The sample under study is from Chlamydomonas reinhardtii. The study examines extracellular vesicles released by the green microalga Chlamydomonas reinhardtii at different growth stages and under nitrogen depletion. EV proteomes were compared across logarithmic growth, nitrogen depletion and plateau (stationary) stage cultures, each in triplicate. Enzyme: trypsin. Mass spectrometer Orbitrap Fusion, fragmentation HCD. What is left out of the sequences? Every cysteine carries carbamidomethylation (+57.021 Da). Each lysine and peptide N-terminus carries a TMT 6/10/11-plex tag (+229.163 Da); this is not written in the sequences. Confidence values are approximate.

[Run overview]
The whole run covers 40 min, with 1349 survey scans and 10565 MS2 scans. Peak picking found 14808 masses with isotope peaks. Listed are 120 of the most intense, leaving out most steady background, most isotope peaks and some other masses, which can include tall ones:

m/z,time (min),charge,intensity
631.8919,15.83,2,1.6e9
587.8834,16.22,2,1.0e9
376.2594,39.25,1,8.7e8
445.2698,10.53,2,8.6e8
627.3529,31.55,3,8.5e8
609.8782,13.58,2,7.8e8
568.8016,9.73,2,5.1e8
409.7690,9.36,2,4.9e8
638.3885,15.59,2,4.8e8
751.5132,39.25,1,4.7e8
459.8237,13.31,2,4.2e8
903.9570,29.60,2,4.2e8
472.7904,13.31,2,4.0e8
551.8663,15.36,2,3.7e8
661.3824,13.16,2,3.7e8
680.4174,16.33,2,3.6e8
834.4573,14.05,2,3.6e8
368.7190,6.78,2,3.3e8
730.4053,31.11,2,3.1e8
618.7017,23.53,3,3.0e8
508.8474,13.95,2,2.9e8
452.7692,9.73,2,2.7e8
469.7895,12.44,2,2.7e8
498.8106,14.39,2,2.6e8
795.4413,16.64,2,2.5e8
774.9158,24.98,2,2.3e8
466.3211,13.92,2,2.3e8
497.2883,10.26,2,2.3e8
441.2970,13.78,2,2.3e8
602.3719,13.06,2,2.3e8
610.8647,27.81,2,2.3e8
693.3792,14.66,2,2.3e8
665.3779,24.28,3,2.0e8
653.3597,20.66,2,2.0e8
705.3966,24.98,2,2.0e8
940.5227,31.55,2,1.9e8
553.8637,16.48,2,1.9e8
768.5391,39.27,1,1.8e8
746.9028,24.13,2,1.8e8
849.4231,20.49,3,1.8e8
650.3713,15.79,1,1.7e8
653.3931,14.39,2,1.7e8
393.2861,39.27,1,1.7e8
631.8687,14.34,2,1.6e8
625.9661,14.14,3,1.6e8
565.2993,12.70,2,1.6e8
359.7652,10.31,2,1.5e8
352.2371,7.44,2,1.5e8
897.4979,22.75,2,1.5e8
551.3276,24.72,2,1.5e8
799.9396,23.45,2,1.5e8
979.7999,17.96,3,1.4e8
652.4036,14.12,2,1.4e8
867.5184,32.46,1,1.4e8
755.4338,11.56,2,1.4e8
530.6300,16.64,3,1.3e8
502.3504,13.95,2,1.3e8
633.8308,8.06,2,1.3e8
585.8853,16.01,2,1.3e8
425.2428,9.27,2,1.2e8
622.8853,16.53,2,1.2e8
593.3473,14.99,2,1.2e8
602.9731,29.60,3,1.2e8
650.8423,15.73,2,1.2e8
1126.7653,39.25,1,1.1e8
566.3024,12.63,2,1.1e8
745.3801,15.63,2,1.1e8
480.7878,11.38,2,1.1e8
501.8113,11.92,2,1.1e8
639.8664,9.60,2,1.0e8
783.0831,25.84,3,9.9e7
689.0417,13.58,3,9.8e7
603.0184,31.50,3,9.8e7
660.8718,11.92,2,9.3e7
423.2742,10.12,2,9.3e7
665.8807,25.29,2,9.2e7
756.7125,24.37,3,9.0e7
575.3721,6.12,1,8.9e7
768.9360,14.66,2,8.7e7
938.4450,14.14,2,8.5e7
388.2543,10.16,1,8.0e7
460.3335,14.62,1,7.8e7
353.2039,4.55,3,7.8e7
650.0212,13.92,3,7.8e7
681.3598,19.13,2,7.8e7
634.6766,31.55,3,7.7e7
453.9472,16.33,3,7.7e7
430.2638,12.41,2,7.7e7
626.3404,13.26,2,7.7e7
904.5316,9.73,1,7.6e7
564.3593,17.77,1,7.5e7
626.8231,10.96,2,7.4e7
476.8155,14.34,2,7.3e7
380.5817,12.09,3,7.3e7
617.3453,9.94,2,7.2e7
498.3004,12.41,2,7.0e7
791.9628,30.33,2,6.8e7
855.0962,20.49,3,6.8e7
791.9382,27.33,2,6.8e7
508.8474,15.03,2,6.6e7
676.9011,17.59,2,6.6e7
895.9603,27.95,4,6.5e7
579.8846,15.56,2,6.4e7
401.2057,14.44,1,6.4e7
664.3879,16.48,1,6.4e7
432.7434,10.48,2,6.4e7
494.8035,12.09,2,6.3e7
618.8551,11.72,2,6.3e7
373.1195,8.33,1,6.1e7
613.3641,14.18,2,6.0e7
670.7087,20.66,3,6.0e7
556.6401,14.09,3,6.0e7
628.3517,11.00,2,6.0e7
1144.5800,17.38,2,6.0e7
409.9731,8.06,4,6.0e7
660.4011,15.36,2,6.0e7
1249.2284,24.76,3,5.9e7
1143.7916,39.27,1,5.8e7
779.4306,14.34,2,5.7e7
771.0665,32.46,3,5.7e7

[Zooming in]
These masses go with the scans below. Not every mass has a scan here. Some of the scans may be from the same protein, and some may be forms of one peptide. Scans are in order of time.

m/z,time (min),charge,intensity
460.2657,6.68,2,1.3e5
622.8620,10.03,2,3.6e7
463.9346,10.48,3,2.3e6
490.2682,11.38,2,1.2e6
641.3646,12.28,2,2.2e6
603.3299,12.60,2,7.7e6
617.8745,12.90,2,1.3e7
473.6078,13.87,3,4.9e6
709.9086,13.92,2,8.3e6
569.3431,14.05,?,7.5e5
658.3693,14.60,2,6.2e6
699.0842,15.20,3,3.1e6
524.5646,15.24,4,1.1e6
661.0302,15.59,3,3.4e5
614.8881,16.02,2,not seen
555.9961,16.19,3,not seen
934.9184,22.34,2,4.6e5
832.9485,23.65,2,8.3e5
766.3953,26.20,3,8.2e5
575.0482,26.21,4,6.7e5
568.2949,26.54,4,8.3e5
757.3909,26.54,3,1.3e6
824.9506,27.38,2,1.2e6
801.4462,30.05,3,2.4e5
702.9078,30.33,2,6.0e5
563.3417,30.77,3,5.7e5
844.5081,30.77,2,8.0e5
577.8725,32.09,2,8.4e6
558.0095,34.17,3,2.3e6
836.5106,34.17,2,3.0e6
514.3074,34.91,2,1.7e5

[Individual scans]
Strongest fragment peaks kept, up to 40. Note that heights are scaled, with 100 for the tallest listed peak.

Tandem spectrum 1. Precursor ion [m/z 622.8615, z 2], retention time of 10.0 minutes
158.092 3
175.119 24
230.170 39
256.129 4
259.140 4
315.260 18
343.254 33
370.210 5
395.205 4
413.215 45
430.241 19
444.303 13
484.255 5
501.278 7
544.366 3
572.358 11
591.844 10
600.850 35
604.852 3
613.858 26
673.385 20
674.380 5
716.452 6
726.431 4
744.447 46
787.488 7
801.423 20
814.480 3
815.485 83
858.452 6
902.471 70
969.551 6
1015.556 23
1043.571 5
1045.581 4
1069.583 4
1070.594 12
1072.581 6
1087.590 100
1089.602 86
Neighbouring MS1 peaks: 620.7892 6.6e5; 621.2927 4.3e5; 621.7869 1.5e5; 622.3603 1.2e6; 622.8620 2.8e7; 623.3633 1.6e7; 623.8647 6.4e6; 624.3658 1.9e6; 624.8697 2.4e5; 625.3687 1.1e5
Peak annotations:
y1-NH3 158.092
y1 175.119
whole tag 230.170
internal PGT 256.129
y2-NH3 259.140
a1 315.260
b1 343.254
y4-NH3 413.215
y4 430.241
b2 444.303
y5-NH3 484.255
y5 501.278
a3 544.366
b3 572.358
parent-H2O^2 613.858
a5 716.452
b5-H2O 726.431
b5 744.447
a6 787.488
y8 801.423
b6 815.485
y9 902.471
b8 969.551
b9 1070.594
Top hit: LTQTAAPGTR - 99%

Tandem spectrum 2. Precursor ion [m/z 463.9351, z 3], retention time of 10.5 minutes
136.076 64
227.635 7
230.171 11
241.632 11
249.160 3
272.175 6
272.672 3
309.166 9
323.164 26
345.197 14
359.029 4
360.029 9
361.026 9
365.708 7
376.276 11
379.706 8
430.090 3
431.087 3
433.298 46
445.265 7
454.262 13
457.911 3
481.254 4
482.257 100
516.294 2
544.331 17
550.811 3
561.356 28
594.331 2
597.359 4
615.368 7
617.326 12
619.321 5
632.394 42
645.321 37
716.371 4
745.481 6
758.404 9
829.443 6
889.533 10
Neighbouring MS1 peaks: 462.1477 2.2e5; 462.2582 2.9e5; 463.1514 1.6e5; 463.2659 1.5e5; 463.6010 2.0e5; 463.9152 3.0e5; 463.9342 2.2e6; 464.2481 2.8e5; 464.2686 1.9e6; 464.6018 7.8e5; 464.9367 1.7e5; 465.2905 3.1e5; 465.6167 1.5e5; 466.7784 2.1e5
Peak annotations:
imm. Y 136.076
whole tag 230.171
b2^2 241.632
b3^2 323.164
b1 345.197
y1 376.276
b4^2 379.706
y2 433.298
a2 454.262
b2 482.257
y3-NH3 544.331
y3 561.356
y4-NH3 615.368
a3 617.326
y4 632.394
b3 645.321
y5 745.481
b4 758.404
b5 829.443
Top hit: DHYLAQGK - 99%

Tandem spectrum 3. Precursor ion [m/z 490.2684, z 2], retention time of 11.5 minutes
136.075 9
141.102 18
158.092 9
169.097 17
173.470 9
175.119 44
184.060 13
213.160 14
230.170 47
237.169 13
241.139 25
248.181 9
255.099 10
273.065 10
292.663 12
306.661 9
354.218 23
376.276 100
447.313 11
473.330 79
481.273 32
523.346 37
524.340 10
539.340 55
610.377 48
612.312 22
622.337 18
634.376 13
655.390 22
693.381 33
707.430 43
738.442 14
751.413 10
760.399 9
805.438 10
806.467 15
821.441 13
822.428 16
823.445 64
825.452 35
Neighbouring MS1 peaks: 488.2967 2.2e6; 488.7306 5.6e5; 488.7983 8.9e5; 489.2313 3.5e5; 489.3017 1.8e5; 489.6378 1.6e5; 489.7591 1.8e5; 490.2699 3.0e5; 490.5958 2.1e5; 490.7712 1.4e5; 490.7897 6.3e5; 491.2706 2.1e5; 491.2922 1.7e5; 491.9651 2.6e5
Peak annotations: -
Top hit: not identified

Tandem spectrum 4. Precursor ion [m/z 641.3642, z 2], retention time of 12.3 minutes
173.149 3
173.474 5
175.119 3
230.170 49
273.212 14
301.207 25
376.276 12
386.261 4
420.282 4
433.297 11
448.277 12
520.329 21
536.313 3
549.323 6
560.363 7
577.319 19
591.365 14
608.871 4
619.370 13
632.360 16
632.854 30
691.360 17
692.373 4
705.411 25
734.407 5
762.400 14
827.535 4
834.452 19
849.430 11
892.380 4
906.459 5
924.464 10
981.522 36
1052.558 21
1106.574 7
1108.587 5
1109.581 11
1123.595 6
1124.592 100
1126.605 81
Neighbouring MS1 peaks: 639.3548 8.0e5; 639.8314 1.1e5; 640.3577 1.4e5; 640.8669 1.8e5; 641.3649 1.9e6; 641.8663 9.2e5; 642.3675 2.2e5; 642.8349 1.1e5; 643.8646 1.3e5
Peak annotations:
whole tag 230.170
a1 273.212
b1 301.207
y1 376.276
a2 420.282
y2 433.297
b2 448.277
y3 520.329
a3 549.323
b3 577.319
y4 591.365
parent-H2O^2 632.360
parent-NH3^2 632.854
b4 691.360
y5 705.411
a5 734.407
b5 762.400
y6 834.452
b6 849.430
b7 906.459
y7 981.522
Top hit: AFENASGK - 99%

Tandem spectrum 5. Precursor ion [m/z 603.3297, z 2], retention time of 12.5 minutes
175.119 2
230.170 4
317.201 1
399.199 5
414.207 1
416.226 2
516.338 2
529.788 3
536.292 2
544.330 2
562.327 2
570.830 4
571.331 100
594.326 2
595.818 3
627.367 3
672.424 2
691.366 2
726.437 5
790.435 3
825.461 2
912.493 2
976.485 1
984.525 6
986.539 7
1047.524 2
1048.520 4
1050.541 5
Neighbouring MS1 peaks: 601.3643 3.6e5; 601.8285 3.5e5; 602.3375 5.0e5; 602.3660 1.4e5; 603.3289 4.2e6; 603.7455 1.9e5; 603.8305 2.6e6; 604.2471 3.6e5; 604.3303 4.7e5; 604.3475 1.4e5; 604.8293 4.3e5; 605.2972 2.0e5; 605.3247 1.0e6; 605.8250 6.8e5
Peak annotations:
y1 175.119
whole tag 230.170
b1 317.201
y4-NH3 399.199
y4 416.226
a4 516.338
b4 544.330
parent-CH4SO^2 571.331
parent-H2O^2 594.326
b5-CH4SO 627.367
b5 691.366
b6-CH4SO 726.437
b6 790.435
y9-CH4SO 825.461
Top hit: SGGLM[Oxidation]VPGSR - 90%

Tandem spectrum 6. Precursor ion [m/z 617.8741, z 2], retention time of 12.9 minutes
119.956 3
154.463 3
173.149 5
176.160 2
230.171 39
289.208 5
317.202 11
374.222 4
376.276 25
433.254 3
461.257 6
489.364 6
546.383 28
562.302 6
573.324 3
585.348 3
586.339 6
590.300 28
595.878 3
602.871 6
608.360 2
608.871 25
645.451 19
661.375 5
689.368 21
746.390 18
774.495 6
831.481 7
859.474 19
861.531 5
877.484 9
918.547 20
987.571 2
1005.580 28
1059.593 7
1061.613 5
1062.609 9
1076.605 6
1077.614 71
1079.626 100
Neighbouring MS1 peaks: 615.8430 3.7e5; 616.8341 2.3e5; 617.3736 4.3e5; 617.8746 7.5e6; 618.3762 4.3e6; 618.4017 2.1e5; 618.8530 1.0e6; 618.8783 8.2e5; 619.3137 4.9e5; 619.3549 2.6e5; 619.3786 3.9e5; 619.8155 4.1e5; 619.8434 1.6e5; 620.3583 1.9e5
Peak annotations:
whole tag 230.171
a1 289.208
b1 317.202
b2 374.222
y1 376.276
b3 461.257
y2 489.364
y3 546.383
a4 562.302
b4 590.300
parent-H2O^2 608.871
y4 645.451
a5 661.375
b5 689.368
b6 746.390
y5 774.495
a7 831.481
b7 859.474
y6 861.531
y7 918.547
Top hit: SGSEVGLK - 99%

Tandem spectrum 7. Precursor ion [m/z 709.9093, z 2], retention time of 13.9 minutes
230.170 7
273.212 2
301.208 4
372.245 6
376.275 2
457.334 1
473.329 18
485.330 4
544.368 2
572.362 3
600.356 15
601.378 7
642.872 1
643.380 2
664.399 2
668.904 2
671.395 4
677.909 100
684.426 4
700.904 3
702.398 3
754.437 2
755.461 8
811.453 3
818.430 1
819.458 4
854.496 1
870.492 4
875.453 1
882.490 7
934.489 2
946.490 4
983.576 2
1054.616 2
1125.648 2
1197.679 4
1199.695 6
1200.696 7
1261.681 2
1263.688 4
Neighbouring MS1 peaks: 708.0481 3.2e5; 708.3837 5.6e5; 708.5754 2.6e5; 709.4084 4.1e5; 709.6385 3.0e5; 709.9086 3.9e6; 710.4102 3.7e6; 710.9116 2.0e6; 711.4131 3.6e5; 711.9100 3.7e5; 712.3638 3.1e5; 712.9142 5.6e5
Peak annotations:
whole tag 230.170
a1 273.212
b1 301.208
b2 372.245
y1 376.275
a3 457.334
y2 473.329
b3 485.330
y3 544.368
a4 572.362
b4 600.356
b5 671.395
parent-CH4SO^2 677.909
y5-CH4SO 684.426
parent-H2O^2 700.904
y6-CH4SO 755.461
b7-CH4SO 811.453
b6 818.430
y6 819.458
y7-CH4SO 870.492
b7 875.453
b8-CH4SO 882.490
y7 934.489
b8 946.490
y8-CH4SO 983.576
y9-CH4SO 1054.616
Top hit: AALDAM[Oxidation]GAPK - 99%

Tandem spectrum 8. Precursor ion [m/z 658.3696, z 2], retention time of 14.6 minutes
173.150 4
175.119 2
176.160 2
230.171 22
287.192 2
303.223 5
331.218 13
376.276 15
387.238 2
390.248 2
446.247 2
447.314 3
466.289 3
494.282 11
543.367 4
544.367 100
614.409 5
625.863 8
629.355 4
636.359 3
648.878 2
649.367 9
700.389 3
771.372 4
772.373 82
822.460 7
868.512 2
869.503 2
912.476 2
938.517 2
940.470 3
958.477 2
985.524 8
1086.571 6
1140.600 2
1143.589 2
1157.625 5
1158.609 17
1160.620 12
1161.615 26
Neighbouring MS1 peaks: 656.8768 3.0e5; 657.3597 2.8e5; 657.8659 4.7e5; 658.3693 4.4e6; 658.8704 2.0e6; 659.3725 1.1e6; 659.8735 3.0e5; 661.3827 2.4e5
Peak annotations:
whole tag 230.171
a1 303.223
b1 331.218
y1 376.276
y2 447.314
a2 466.289
b2 494.282
y3 544.367
a3 629.355
parent-H2O^2 649.367
b4 772.373
y5 822.460
b6 940.470
y6 985.524
Top hit: TYYDPAK - 65% / something else - 35%

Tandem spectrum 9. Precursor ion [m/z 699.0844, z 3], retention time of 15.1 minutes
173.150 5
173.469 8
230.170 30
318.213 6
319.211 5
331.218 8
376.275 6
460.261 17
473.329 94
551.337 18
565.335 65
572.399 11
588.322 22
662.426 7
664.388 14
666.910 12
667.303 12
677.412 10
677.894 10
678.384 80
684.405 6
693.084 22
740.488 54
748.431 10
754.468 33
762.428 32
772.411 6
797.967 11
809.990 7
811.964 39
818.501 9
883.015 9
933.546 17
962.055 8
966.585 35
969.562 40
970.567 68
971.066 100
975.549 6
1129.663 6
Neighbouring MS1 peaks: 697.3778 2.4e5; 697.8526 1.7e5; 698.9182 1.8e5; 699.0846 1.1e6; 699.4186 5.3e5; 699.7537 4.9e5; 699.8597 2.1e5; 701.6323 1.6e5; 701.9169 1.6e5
Peak annotations:
whole tag 230.170
b1 331.218
y1 376.275
b2 460.261
y2 473.329
b6^2 565.335
y3 572.399
b3 588.322
y8^2 662.426
b8^2 678.384
parent-H2O^3 693.084
y5 740.488
y10^2 754.468
b10^2 762.428
b5 772.411
y11-NH3^2 809.990
b11^2 811.964
y11^2 818.501
y12^2 883.015
y7 966.585
b6 1129.663
Top hit: TEQPSKPEPAVPK - 99%

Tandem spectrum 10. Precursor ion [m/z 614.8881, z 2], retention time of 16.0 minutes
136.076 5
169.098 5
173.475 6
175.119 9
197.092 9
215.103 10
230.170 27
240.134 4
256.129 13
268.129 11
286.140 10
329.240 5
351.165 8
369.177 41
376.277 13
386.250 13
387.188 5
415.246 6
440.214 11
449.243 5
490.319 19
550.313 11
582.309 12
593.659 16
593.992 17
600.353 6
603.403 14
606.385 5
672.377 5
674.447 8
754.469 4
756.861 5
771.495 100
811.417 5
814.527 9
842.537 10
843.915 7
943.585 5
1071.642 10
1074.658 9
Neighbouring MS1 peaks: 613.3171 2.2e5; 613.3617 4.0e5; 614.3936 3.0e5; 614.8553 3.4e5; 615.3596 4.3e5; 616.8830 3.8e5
Peak annotations:
whole tag 230.170
y1 376.277
b2 415.246
parent-NH3^2 606.385
y5 814.527
Top hit: ANPEVLK - 85% / something else - 15%

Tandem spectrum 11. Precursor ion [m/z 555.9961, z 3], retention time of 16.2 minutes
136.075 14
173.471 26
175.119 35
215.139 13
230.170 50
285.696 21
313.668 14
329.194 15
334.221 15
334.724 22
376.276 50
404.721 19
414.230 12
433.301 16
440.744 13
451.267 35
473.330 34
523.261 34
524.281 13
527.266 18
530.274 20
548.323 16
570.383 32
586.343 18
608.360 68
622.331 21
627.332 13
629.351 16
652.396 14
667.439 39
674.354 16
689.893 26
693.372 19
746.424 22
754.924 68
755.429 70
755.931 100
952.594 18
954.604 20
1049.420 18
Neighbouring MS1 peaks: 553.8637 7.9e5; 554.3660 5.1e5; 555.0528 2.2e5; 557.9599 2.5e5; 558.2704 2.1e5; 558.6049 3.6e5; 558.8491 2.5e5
Peak annotations:
whole tag 230.170
y3^2 285.696
b3^2 313.668
y4^2 334.221
y4^2 13C 334.724
y1 376.276
b5-H2O^2 404.721
y2 473.330
b2 527.266
y3 570.383
y4 667.439
Top hit: CHVISAVPPPK via the M+3 peak - 90%

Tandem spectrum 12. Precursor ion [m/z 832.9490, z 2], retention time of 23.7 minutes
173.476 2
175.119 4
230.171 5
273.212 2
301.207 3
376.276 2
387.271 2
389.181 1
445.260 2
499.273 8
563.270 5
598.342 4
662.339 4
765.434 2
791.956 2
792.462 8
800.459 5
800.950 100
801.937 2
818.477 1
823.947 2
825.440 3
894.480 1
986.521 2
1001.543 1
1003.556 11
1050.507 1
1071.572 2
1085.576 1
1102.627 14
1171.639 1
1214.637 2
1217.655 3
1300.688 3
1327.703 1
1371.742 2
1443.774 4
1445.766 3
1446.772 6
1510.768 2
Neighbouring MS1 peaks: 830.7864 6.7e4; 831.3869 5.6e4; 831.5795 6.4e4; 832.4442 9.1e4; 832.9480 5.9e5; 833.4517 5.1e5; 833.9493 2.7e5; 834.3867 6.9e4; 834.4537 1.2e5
Peak annotations:
y1 175.119
whole tag 230.171
a1 273.212
b1 301.207
y3 387.271
internal PYQ 389.181
b3-CH4SO 499.273
b3 563.270
b4-CH4SO 598.342
b4 662.339
parent-CH4SO^2 800.950
parent-H2O^2 823.947
b7-CH4SO 986.521
y8 1003.556
b7 1050.507
b8-CH4SO 1085.576
y9 1102.627
y10 1217.655
y11-CH4SO 1300.688
b10-CH4SO 1327.703
Top hit: AM[Oxidation]DVPYQVELVR - 99%

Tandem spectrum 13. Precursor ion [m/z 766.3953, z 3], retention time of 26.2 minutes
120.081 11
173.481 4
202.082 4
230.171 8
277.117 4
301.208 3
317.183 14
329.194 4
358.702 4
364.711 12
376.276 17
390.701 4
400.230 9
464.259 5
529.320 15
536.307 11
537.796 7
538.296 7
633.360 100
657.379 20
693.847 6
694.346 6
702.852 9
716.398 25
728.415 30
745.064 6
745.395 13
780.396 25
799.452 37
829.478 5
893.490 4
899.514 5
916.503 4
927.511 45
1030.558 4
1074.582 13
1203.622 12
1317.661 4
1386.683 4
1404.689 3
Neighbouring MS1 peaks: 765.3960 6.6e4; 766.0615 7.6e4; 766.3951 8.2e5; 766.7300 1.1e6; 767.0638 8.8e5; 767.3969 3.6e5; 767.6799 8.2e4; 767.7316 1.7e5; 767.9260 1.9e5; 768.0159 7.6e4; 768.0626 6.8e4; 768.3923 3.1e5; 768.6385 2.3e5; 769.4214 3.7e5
Peak annotations:
imm. F 120.081
internal NS 202.082
whole tag 230.171
internal FE 277.117
b1 301.208
y3^2 317.183
y4-CH4SO^2 358.702
y1 376.276
y4^2 390.701
b3 529.320
y2 536.307
y3 633.360
b4 657.379
y4-CH4SO 716.398
b5 728.415
parent-CH4SO^3 745.064
parent-CH4SO^3 13C 745.395
y4 780.396
b6 799.452
y5-CH4SO 829.478
a7 899.514
b7 927.511
y7-CH4SO 1030.558
b8 1074.582
b9 1203.622
b10 1317.661
b11-H2O 1386.683
b11 1404.689
Top hit: ALDQAAQFENSIM[Oxidation]PCK - 99%

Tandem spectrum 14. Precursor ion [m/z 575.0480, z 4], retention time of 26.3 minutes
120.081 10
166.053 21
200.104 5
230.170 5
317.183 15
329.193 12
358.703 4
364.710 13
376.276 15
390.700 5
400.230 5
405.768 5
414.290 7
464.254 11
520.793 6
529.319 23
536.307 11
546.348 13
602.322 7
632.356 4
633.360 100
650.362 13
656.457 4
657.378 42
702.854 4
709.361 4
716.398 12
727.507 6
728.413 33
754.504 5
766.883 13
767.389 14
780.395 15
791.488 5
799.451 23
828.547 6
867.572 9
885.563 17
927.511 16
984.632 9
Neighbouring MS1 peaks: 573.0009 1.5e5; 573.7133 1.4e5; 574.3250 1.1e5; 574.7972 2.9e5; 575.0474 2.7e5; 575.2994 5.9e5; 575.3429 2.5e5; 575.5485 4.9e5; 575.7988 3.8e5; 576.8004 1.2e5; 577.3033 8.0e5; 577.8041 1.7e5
The same neutral mass as scan 13, in a different charge state and at about the same time. Shared peaks include that scan's b6, b7, y1, y2, y3, y3^2, y4 and y4^2.
Peak annotations:
imm. F 120.081
internal QA 200.104
whole tag 230.170
y3^2 317.183
y4-CH4SO^2 358.703
y1 376.276
y4^2 390.700
b2 414.290
b3 529.319
y2 536.307
y3 633.360
b4 657.378
y4-CH4SO 716.398
b5 728.413
y4 780.395
b6 799.451
b7 927.511
Top hit: ALDQAAQFENSIM[Oxidation]PCK - 99%

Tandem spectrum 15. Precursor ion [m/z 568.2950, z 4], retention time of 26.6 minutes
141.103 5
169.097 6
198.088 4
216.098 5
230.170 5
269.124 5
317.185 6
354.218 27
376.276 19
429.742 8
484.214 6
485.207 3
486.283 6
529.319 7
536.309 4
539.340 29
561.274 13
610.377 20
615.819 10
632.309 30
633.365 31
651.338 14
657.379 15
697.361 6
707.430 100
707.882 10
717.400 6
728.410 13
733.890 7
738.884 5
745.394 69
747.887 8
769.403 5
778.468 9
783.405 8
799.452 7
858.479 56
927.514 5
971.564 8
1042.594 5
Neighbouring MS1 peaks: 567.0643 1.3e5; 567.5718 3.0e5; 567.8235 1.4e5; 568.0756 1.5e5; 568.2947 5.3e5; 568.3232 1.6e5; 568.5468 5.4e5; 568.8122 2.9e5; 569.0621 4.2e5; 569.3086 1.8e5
Peak annotations:
whole tag 230.170
y3^2 317.185
y1 376.276
b3 529.319
y2 536.309
y3 633.365
b4 657.379
b5 728.410
b6 799.452
b7 927.514
Top hit: ALDQAAQFESSIM[Oxidation]PCK - 99%

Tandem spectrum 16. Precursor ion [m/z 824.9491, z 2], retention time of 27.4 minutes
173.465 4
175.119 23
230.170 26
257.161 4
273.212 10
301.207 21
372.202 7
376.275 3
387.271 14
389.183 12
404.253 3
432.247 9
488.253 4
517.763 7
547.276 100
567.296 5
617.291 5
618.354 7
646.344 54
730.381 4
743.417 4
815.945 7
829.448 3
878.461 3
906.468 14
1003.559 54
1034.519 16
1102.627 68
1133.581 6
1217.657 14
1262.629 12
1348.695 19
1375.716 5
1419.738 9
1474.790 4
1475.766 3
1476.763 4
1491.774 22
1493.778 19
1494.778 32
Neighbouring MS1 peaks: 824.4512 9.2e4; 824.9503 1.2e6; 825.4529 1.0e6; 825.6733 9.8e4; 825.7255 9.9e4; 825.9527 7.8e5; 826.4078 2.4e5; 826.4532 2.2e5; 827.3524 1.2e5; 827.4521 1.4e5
Against scan 12, this peptide measures about 16.00 Da lighter. The peaks in common include scan 12's b1, y1, y3, y8, y9 and y10. Shifted by that mass: that scan's b3 to 547.276, b4 to 646.344, b7 to 1034.519.
Peak annotations:
y1 175.119
whole tag 230.170
y2-NH3 257.161
a1 273.212
b1 301.207
y3 387.271
internal PYQ 389.183
a2 404.253
b2 432.247
internal VPYQ 488.253
b3 547.276
internal PYQVE 617.291
a4 618.354
b4 646.344
internal PYQVEL 730.381
parent-H2O^2 815.945
a6 878.461
b6 906.468
y8 1003.559
b7 1034.519
y9 1102.627
b8 1133.581
y10 1217.657
b9 1262.629
y11 1348.695
b10 1375.716
b11 1474.790
Top hit: AMDVPYQVELVR - 99%

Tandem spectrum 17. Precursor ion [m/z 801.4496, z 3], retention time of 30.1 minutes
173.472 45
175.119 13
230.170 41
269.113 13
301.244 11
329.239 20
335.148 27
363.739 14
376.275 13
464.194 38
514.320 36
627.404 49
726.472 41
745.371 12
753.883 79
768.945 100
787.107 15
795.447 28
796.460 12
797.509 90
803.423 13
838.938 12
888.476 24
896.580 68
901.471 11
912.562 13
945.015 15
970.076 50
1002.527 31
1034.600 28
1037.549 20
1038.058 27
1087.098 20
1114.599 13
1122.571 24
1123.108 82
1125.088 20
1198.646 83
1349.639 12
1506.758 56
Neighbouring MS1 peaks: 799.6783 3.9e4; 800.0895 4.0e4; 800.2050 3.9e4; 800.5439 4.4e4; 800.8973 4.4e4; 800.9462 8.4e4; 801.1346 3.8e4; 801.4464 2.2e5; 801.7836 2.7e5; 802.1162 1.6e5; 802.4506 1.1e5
Peak annotations:
y1 175.119
whole tag 230.170
a1 301.244
b1 329.239
y2 335.148
y3 464.194
b3 514.320
b4 627.404
b5 726.472
y10-NH3^2 745.371
y10^2 753.883
parent-H2O^3 795.447
b6 797.509
y11^2 803.423
y12^2 838.938
y13^2 888.476
b7 896.580
b13^2 912.562
y14^2 945.015
b14^2 970.076
b15^2 1034.600
y16^2 1037.549
y16^2 13C 1038.058
y6 1122.571
y10 1506.758
Top hit: VGQLVAVPTSVWKDECR - 99%

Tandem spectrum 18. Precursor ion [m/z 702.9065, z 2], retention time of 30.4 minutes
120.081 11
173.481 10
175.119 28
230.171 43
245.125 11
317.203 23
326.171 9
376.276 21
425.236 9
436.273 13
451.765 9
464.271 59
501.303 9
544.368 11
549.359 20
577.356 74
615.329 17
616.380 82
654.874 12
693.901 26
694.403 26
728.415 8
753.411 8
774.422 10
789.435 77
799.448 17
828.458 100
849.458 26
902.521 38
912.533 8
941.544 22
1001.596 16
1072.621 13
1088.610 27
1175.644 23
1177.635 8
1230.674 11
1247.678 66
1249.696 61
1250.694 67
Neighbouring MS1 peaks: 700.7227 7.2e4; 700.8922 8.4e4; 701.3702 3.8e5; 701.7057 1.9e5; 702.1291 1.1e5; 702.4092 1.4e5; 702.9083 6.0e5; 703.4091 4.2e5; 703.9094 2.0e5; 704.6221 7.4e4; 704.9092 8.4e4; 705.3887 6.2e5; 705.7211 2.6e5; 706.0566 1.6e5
Peak annotations:
imm. F 120.081
y1 175.119
whole tag 230.171
y2-NH3 245.125
b1 317.203
internal IPD 326.171
a2 436.273
b2 464.271
a3 549.359
b3 577.356
y6 616.380
parent-H2O^2 693.901
parent-H2O^2 13C 694.403
b5 789.435
y8 828.458
b6 902.521
y9 941.544
b7 1001.596
b8 1072.621
y10 1088.610
Top hit: SFIPDLVAASR - 99%

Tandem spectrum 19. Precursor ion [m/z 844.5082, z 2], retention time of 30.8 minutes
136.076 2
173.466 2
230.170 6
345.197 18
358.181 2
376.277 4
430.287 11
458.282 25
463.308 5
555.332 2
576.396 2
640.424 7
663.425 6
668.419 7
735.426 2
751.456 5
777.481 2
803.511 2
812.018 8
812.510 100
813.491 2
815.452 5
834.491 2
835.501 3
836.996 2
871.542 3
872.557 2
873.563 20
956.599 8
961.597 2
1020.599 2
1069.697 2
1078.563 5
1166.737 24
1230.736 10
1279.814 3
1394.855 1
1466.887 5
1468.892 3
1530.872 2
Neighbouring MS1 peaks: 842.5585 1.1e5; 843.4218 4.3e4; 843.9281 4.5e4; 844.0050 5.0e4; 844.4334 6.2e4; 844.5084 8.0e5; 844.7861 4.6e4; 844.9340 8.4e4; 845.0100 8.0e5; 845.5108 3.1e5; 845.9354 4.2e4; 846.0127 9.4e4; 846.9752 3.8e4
Peak annotations:
whole tag 230.170
b1 345.197
internal PIM[Oxidation] 358.181
y1 376.277
a2 430.287
b2 458.282
y2 463.308
b3 555.332
y3 576.396
a4 640.424
y4 663.425
b4 668.419
b5-CH4SO 751.456
parent-CH4SO^2 812.510
b5 815.452
parent-H2O^2 835.501
y6 873.563
y7-CH4SO 956.599
b7-CH4SO 961.597
y7 1020.599
y9-CH4SO 1166.737
y9 1230.736
y10-CH4SO 1279.814
Top hit: DIPIM[Oxidation]PLSLSK - 99%

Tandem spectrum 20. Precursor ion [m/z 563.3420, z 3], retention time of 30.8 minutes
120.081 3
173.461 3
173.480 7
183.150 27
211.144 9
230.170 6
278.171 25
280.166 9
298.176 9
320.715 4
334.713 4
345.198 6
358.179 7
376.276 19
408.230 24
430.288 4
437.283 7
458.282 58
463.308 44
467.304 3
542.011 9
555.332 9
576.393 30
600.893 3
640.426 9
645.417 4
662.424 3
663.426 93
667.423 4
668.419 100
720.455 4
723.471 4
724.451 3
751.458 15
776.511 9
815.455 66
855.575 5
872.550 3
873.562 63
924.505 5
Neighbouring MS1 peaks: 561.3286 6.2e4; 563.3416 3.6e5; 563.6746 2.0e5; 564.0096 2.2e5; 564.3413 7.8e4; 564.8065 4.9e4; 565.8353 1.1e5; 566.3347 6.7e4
Same neutral mass as scan 19, at another charge and at about the same time. Recurring here: scan 19's b3, b4, b5, y1, y2, y3, y4 and y6.
Peak annotations:
internal IP-CO 183.150
internal IP 211.144
whole tag 230.170
internal PLS-H2O 280.166
internal PLS 298.176
b1 345.198
internal PIM[Oxidation] 358.179
y1 376.276
a2 430.288
y6^2 437.283
b2 458.282
y2 463.308
parent-CH4SO^3 542.011
b3 555.332
y3 576.393
a4 640.426
y4-H2O 645.417
y4 663.426
b4 668.419
b5-CH4SO 751.458
y5 776.511
b5 815.455
y6 873.562
Top hit: DIPIM[Oxidation]PLSLSK - 99%

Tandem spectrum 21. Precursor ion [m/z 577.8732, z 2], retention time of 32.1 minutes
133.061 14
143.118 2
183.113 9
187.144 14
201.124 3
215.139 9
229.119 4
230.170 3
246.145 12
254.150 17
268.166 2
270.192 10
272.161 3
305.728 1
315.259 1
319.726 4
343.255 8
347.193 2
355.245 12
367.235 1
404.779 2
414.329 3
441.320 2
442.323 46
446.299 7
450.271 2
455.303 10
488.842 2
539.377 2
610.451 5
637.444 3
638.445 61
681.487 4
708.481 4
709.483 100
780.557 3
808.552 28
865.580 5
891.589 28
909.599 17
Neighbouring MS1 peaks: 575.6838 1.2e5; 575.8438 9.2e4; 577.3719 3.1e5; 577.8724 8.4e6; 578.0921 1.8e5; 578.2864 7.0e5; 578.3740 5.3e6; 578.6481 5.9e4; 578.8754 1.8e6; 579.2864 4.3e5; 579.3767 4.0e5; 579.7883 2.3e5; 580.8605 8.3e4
Peak annotations:
y1 133.061
internal VT-H2O 183.113
internal TL-CO 187.144
internal VT 201.124
internal TL 215.139
y2-NH3 229.119
whole tag 230.170
y2 246.145
internal AVT-H2O 254.150
internal PVA 268.166
internal AVT 272.161
a1 315.259
b1 343.255
y3 347.193
internal VPVA 367.235
a2 414.329
b2 442.323
b3 539.377
a4 610.451
b4 638.445
a5 681.487
b5 709.483
a6 780.557
b6 808.552
b7-H2O 891.589
b7 909.599
Top hit: LVPVAVTLN - 99%

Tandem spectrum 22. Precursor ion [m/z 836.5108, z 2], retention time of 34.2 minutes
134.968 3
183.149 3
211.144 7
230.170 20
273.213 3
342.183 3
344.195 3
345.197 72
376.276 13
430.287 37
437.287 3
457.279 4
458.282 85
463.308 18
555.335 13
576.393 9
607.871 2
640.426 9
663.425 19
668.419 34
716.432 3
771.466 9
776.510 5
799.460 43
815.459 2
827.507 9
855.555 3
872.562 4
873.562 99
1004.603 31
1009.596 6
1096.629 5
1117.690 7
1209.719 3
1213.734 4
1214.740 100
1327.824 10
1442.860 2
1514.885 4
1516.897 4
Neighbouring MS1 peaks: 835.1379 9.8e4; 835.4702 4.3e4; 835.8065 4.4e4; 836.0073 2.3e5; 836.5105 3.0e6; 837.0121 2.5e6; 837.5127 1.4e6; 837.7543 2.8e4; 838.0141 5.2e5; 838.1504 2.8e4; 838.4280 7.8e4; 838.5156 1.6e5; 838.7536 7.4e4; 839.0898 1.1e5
Against scan 19, the neutral mass is about 15.99 Da lighter. Recurring here: that scan's b2, b3, b4, y1, y2, y3, y4 and y6. Moved by the same mass: that scan's b5 to 799.460, y7 to 1004.603, y9 to 1214.740.
Peak annotations:
internal IP-CO 183.149
internal IP 211.144
whole tag 230.170
internal PIM 342.183
b1 345.197
y1 376.276
a2 430.287
y6^2 437.287
b2 458.282
y2 463.308
b3 555.335
y3 576.393
y9^2 607.871
a4 640.426
y4 663.425
b4 668.419
a5 771.466
y5 776.510
b5 799.460
parent-H2O^2 827.507
y6-H2O 855.555
y6 873.562
y7 1004.603
b7 1009.596
b8 1096.629
y8 1117.690
b9 1209.719
y9 1214.740
y10 1327.824
Top hit: DIPIMPLSLSK - 99%

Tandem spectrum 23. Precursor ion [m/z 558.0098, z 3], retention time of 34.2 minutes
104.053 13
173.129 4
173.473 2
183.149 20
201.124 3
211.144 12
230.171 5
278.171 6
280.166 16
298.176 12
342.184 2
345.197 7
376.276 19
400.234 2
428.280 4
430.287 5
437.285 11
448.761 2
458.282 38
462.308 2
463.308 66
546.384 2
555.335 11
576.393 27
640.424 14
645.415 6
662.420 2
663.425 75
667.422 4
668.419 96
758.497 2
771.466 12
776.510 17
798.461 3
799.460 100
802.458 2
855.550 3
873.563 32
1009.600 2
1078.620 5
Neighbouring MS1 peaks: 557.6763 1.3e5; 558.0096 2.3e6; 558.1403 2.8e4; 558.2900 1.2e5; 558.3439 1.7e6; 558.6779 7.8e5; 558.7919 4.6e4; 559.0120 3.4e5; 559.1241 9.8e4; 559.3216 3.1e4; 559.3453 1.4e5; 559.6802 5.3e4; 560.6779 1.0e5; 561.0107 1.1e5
Same neutral mass as scan 22, in a different charge state and at about the same time. Recurring here: scan 22's b7, y1, y2, y3, y4, y5, y6 and y6^2.
Peak annotations:
imm. M 104.053
internal LS-CO 173.129
internal IP-CO 183.149
internal LS 201.124
internal IP 211.144
whole tag 230.171
internal PLS-H2O 280.166
internal PLS 298.176
internal PIM 342.184
b1 345.197
y1 376.276
y6-H2O^2 428.280
a2 430.287
y6^2 437.285
b2 458.282
y2 463.308
b3 555.335
y3 576.393
a4 640.424
y4-H2O 645.415
y4 663.425
b4 668.419
y5-H2O 758.497
a5 771.466
y5 776.510
b5 799.460
y6-H2O 855.550
y6 873.563
b7 1009.600
b8-H2O 1078.620
Top hit: DIPIMPLSLSK - 99%

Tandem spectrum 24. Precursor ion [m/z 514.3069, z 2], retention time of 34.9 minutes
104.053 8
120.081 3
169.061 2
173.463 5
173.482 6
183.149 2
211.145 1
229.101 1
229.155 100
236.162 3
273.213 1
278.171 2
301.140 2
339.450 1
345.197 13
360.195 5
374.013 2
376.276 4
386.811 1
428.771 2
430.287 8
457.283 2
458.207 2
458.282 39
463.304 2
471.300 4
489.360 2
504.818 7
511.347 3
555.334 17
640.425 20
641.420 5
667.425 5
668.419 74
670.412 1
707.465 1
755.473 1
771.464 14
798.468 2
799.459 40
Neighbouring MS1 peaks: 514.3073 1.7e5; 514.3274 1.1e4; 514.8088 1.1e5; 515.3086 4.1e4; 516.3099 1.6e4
Relative to scan 22, the neutral mass is about 644.41 Da lighter. Shared peaks include scan 22's b1, b2, b3, b4 and b5. Shifted by that mass: that scan's y6 to 229.155 (y2 here), y7 to 360.195 (y3 here).
Peak annotations:
imm. M 104.053
y2-H2O 211.145
internal MP 229.101
y2 229.155
b1 345.197
y3 360.195
a2 430.287
b2 458.282
b3 555.334
a4 640.425
b4 668.419
a5 771.464
b5 799.459
Top hit: DIPIMPL - 95%

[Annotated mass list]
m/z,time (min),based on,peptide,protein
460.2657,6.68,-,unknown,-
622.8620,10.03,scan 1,LTQTAAPGTR,G8 domain-containing protein (A0A2K3DPJ3)
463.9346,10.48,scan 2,DHYLAQGK,adenylate kinase (A0A2K3E6L7)
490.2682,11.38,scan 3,unknown,-
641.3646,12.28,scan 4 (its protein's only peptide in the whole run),AFENASGK,UDP-glucose 4-epimerase (A8J9S9) (rests on one peptide)
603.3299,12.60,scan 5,SGGLM[Oxidation]VPGSR,G8 domain-containing protein (A0A2K3DPJ3)
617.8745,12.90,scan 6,SGSEVGLK,adenylate kinase (A0A2K3E6L7)
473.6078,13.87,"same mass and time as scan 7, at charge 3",AALDAM[Oxidation]GAPK,adenylate kinase (A0A2K3E6L7)
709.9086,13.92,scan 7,AALDAM[Oxidation]GAPK,adenylate kinase (A0A2K3E6L7)
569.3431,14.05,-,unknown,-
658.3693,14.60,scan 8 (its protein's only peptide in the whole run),TYYDPAK (uncertain),"Uncharacterized protein (A0A2K3CS99), if the peptide is right (rests on one peptide)"
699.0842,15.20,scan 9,TEQPSKPEPAVPK,adenylate kinase (A0A2K3E6L7)
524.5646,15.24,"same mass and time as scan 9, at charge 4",TEQPSKPEPAVPK,adenylate kinase (A0A2K3E6L7)
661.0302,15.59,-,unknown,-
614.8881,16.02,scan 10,ANPEVLK,Uncharacterized protein (A8J2W2)
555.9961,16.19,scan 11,CHVISAVPPPK via the M+3 peak,adenylate kinase (A0A2K3E6L7)
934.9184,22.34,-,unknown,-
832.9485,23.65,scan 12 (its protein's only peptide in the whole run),AM[Oxidation]DVPYQVELVR,UspA domain-containing protein (A8IXZ2) (rests on one peptide)
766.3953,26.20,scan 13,ALDQAAQFENSIM[Oxidation]PCK,adenylate kinase (A0A2K3E6L7)
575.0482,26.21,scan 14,ALDQAAQFENSIM[Oxidation]PCK,adenylate kinase (A0A2K3E6L7)
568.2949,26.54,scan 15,ALDQAAQFESSIM[Oxidation]PCK,adenylate kinase (A0A2K3E6L7)
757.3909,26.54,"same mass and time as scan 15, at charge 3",ALDQAAQFESSIM[Oxidation]PCK,adenylate kinase (A0A2K3E6L7)
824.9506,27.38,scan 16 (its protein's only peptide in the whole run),AMDVPYQVELVR,UspA domain-containing protein (A8IXZ2) (rests on one peptide)
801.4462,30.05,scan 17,VGQLVAVPTSVWKDECR,G8 domain-containing protein (A0A2K3DPJ3)
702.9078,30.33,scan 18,SFIPDLVAASR,Uncharacterized protein (A8J2W2)
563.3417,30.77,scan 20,DIPIM[Oxidation]PLSLSK,G8 domain-containing protein (A0A2K3DPJ3)
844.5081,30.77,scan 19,DIPIM[Oxidation]PLSLSK,G8 domain-containing protein (A0A2K3DPJ3)
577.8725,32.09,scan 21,LVPVAVTLN,adenylate kinase (A0A2K3E6L7)
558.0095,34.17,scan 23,DIPIMPLSLSK,G8 domain-containing protein (A0A2K3DPJ3)
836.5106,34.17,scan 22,DIPIMPLSLSK,G8 domain-containing protein (A0A2K3DPJ3)
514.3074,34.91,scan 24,DIPIMPL,G8 domain-containing protein (A0A2K3DPJ3)

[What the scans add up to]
- Scans 1, 5, 17, 19, 20, 22, 23 and 24: 5 peptides of G8 domain-containing protein (CHLRE_06g279700v5, A0A2K3DPJ3). These scans cover residues 91-100, 112-128, 819-828 and 962-972 of its 3831 residues.
- Scans 2, 6, 7, 9, 11, 13, 14, 15 and 21: 8 peptides of adenylate kinase (CHLRE_01g029750v5, A0A2K3E6L7). These scans cover residues 8-20, 102-109, 119-127, 149-164, 368-383, 1091-1109 and 1117-1126 of its 1747 residues.
- Scans 10 and 18: 2 peptides of Uncharacterized protein (CHLRE_03g146487v5, A8J2W2). These scans cover residues 139-149 and 671-677 of its 1075 residues.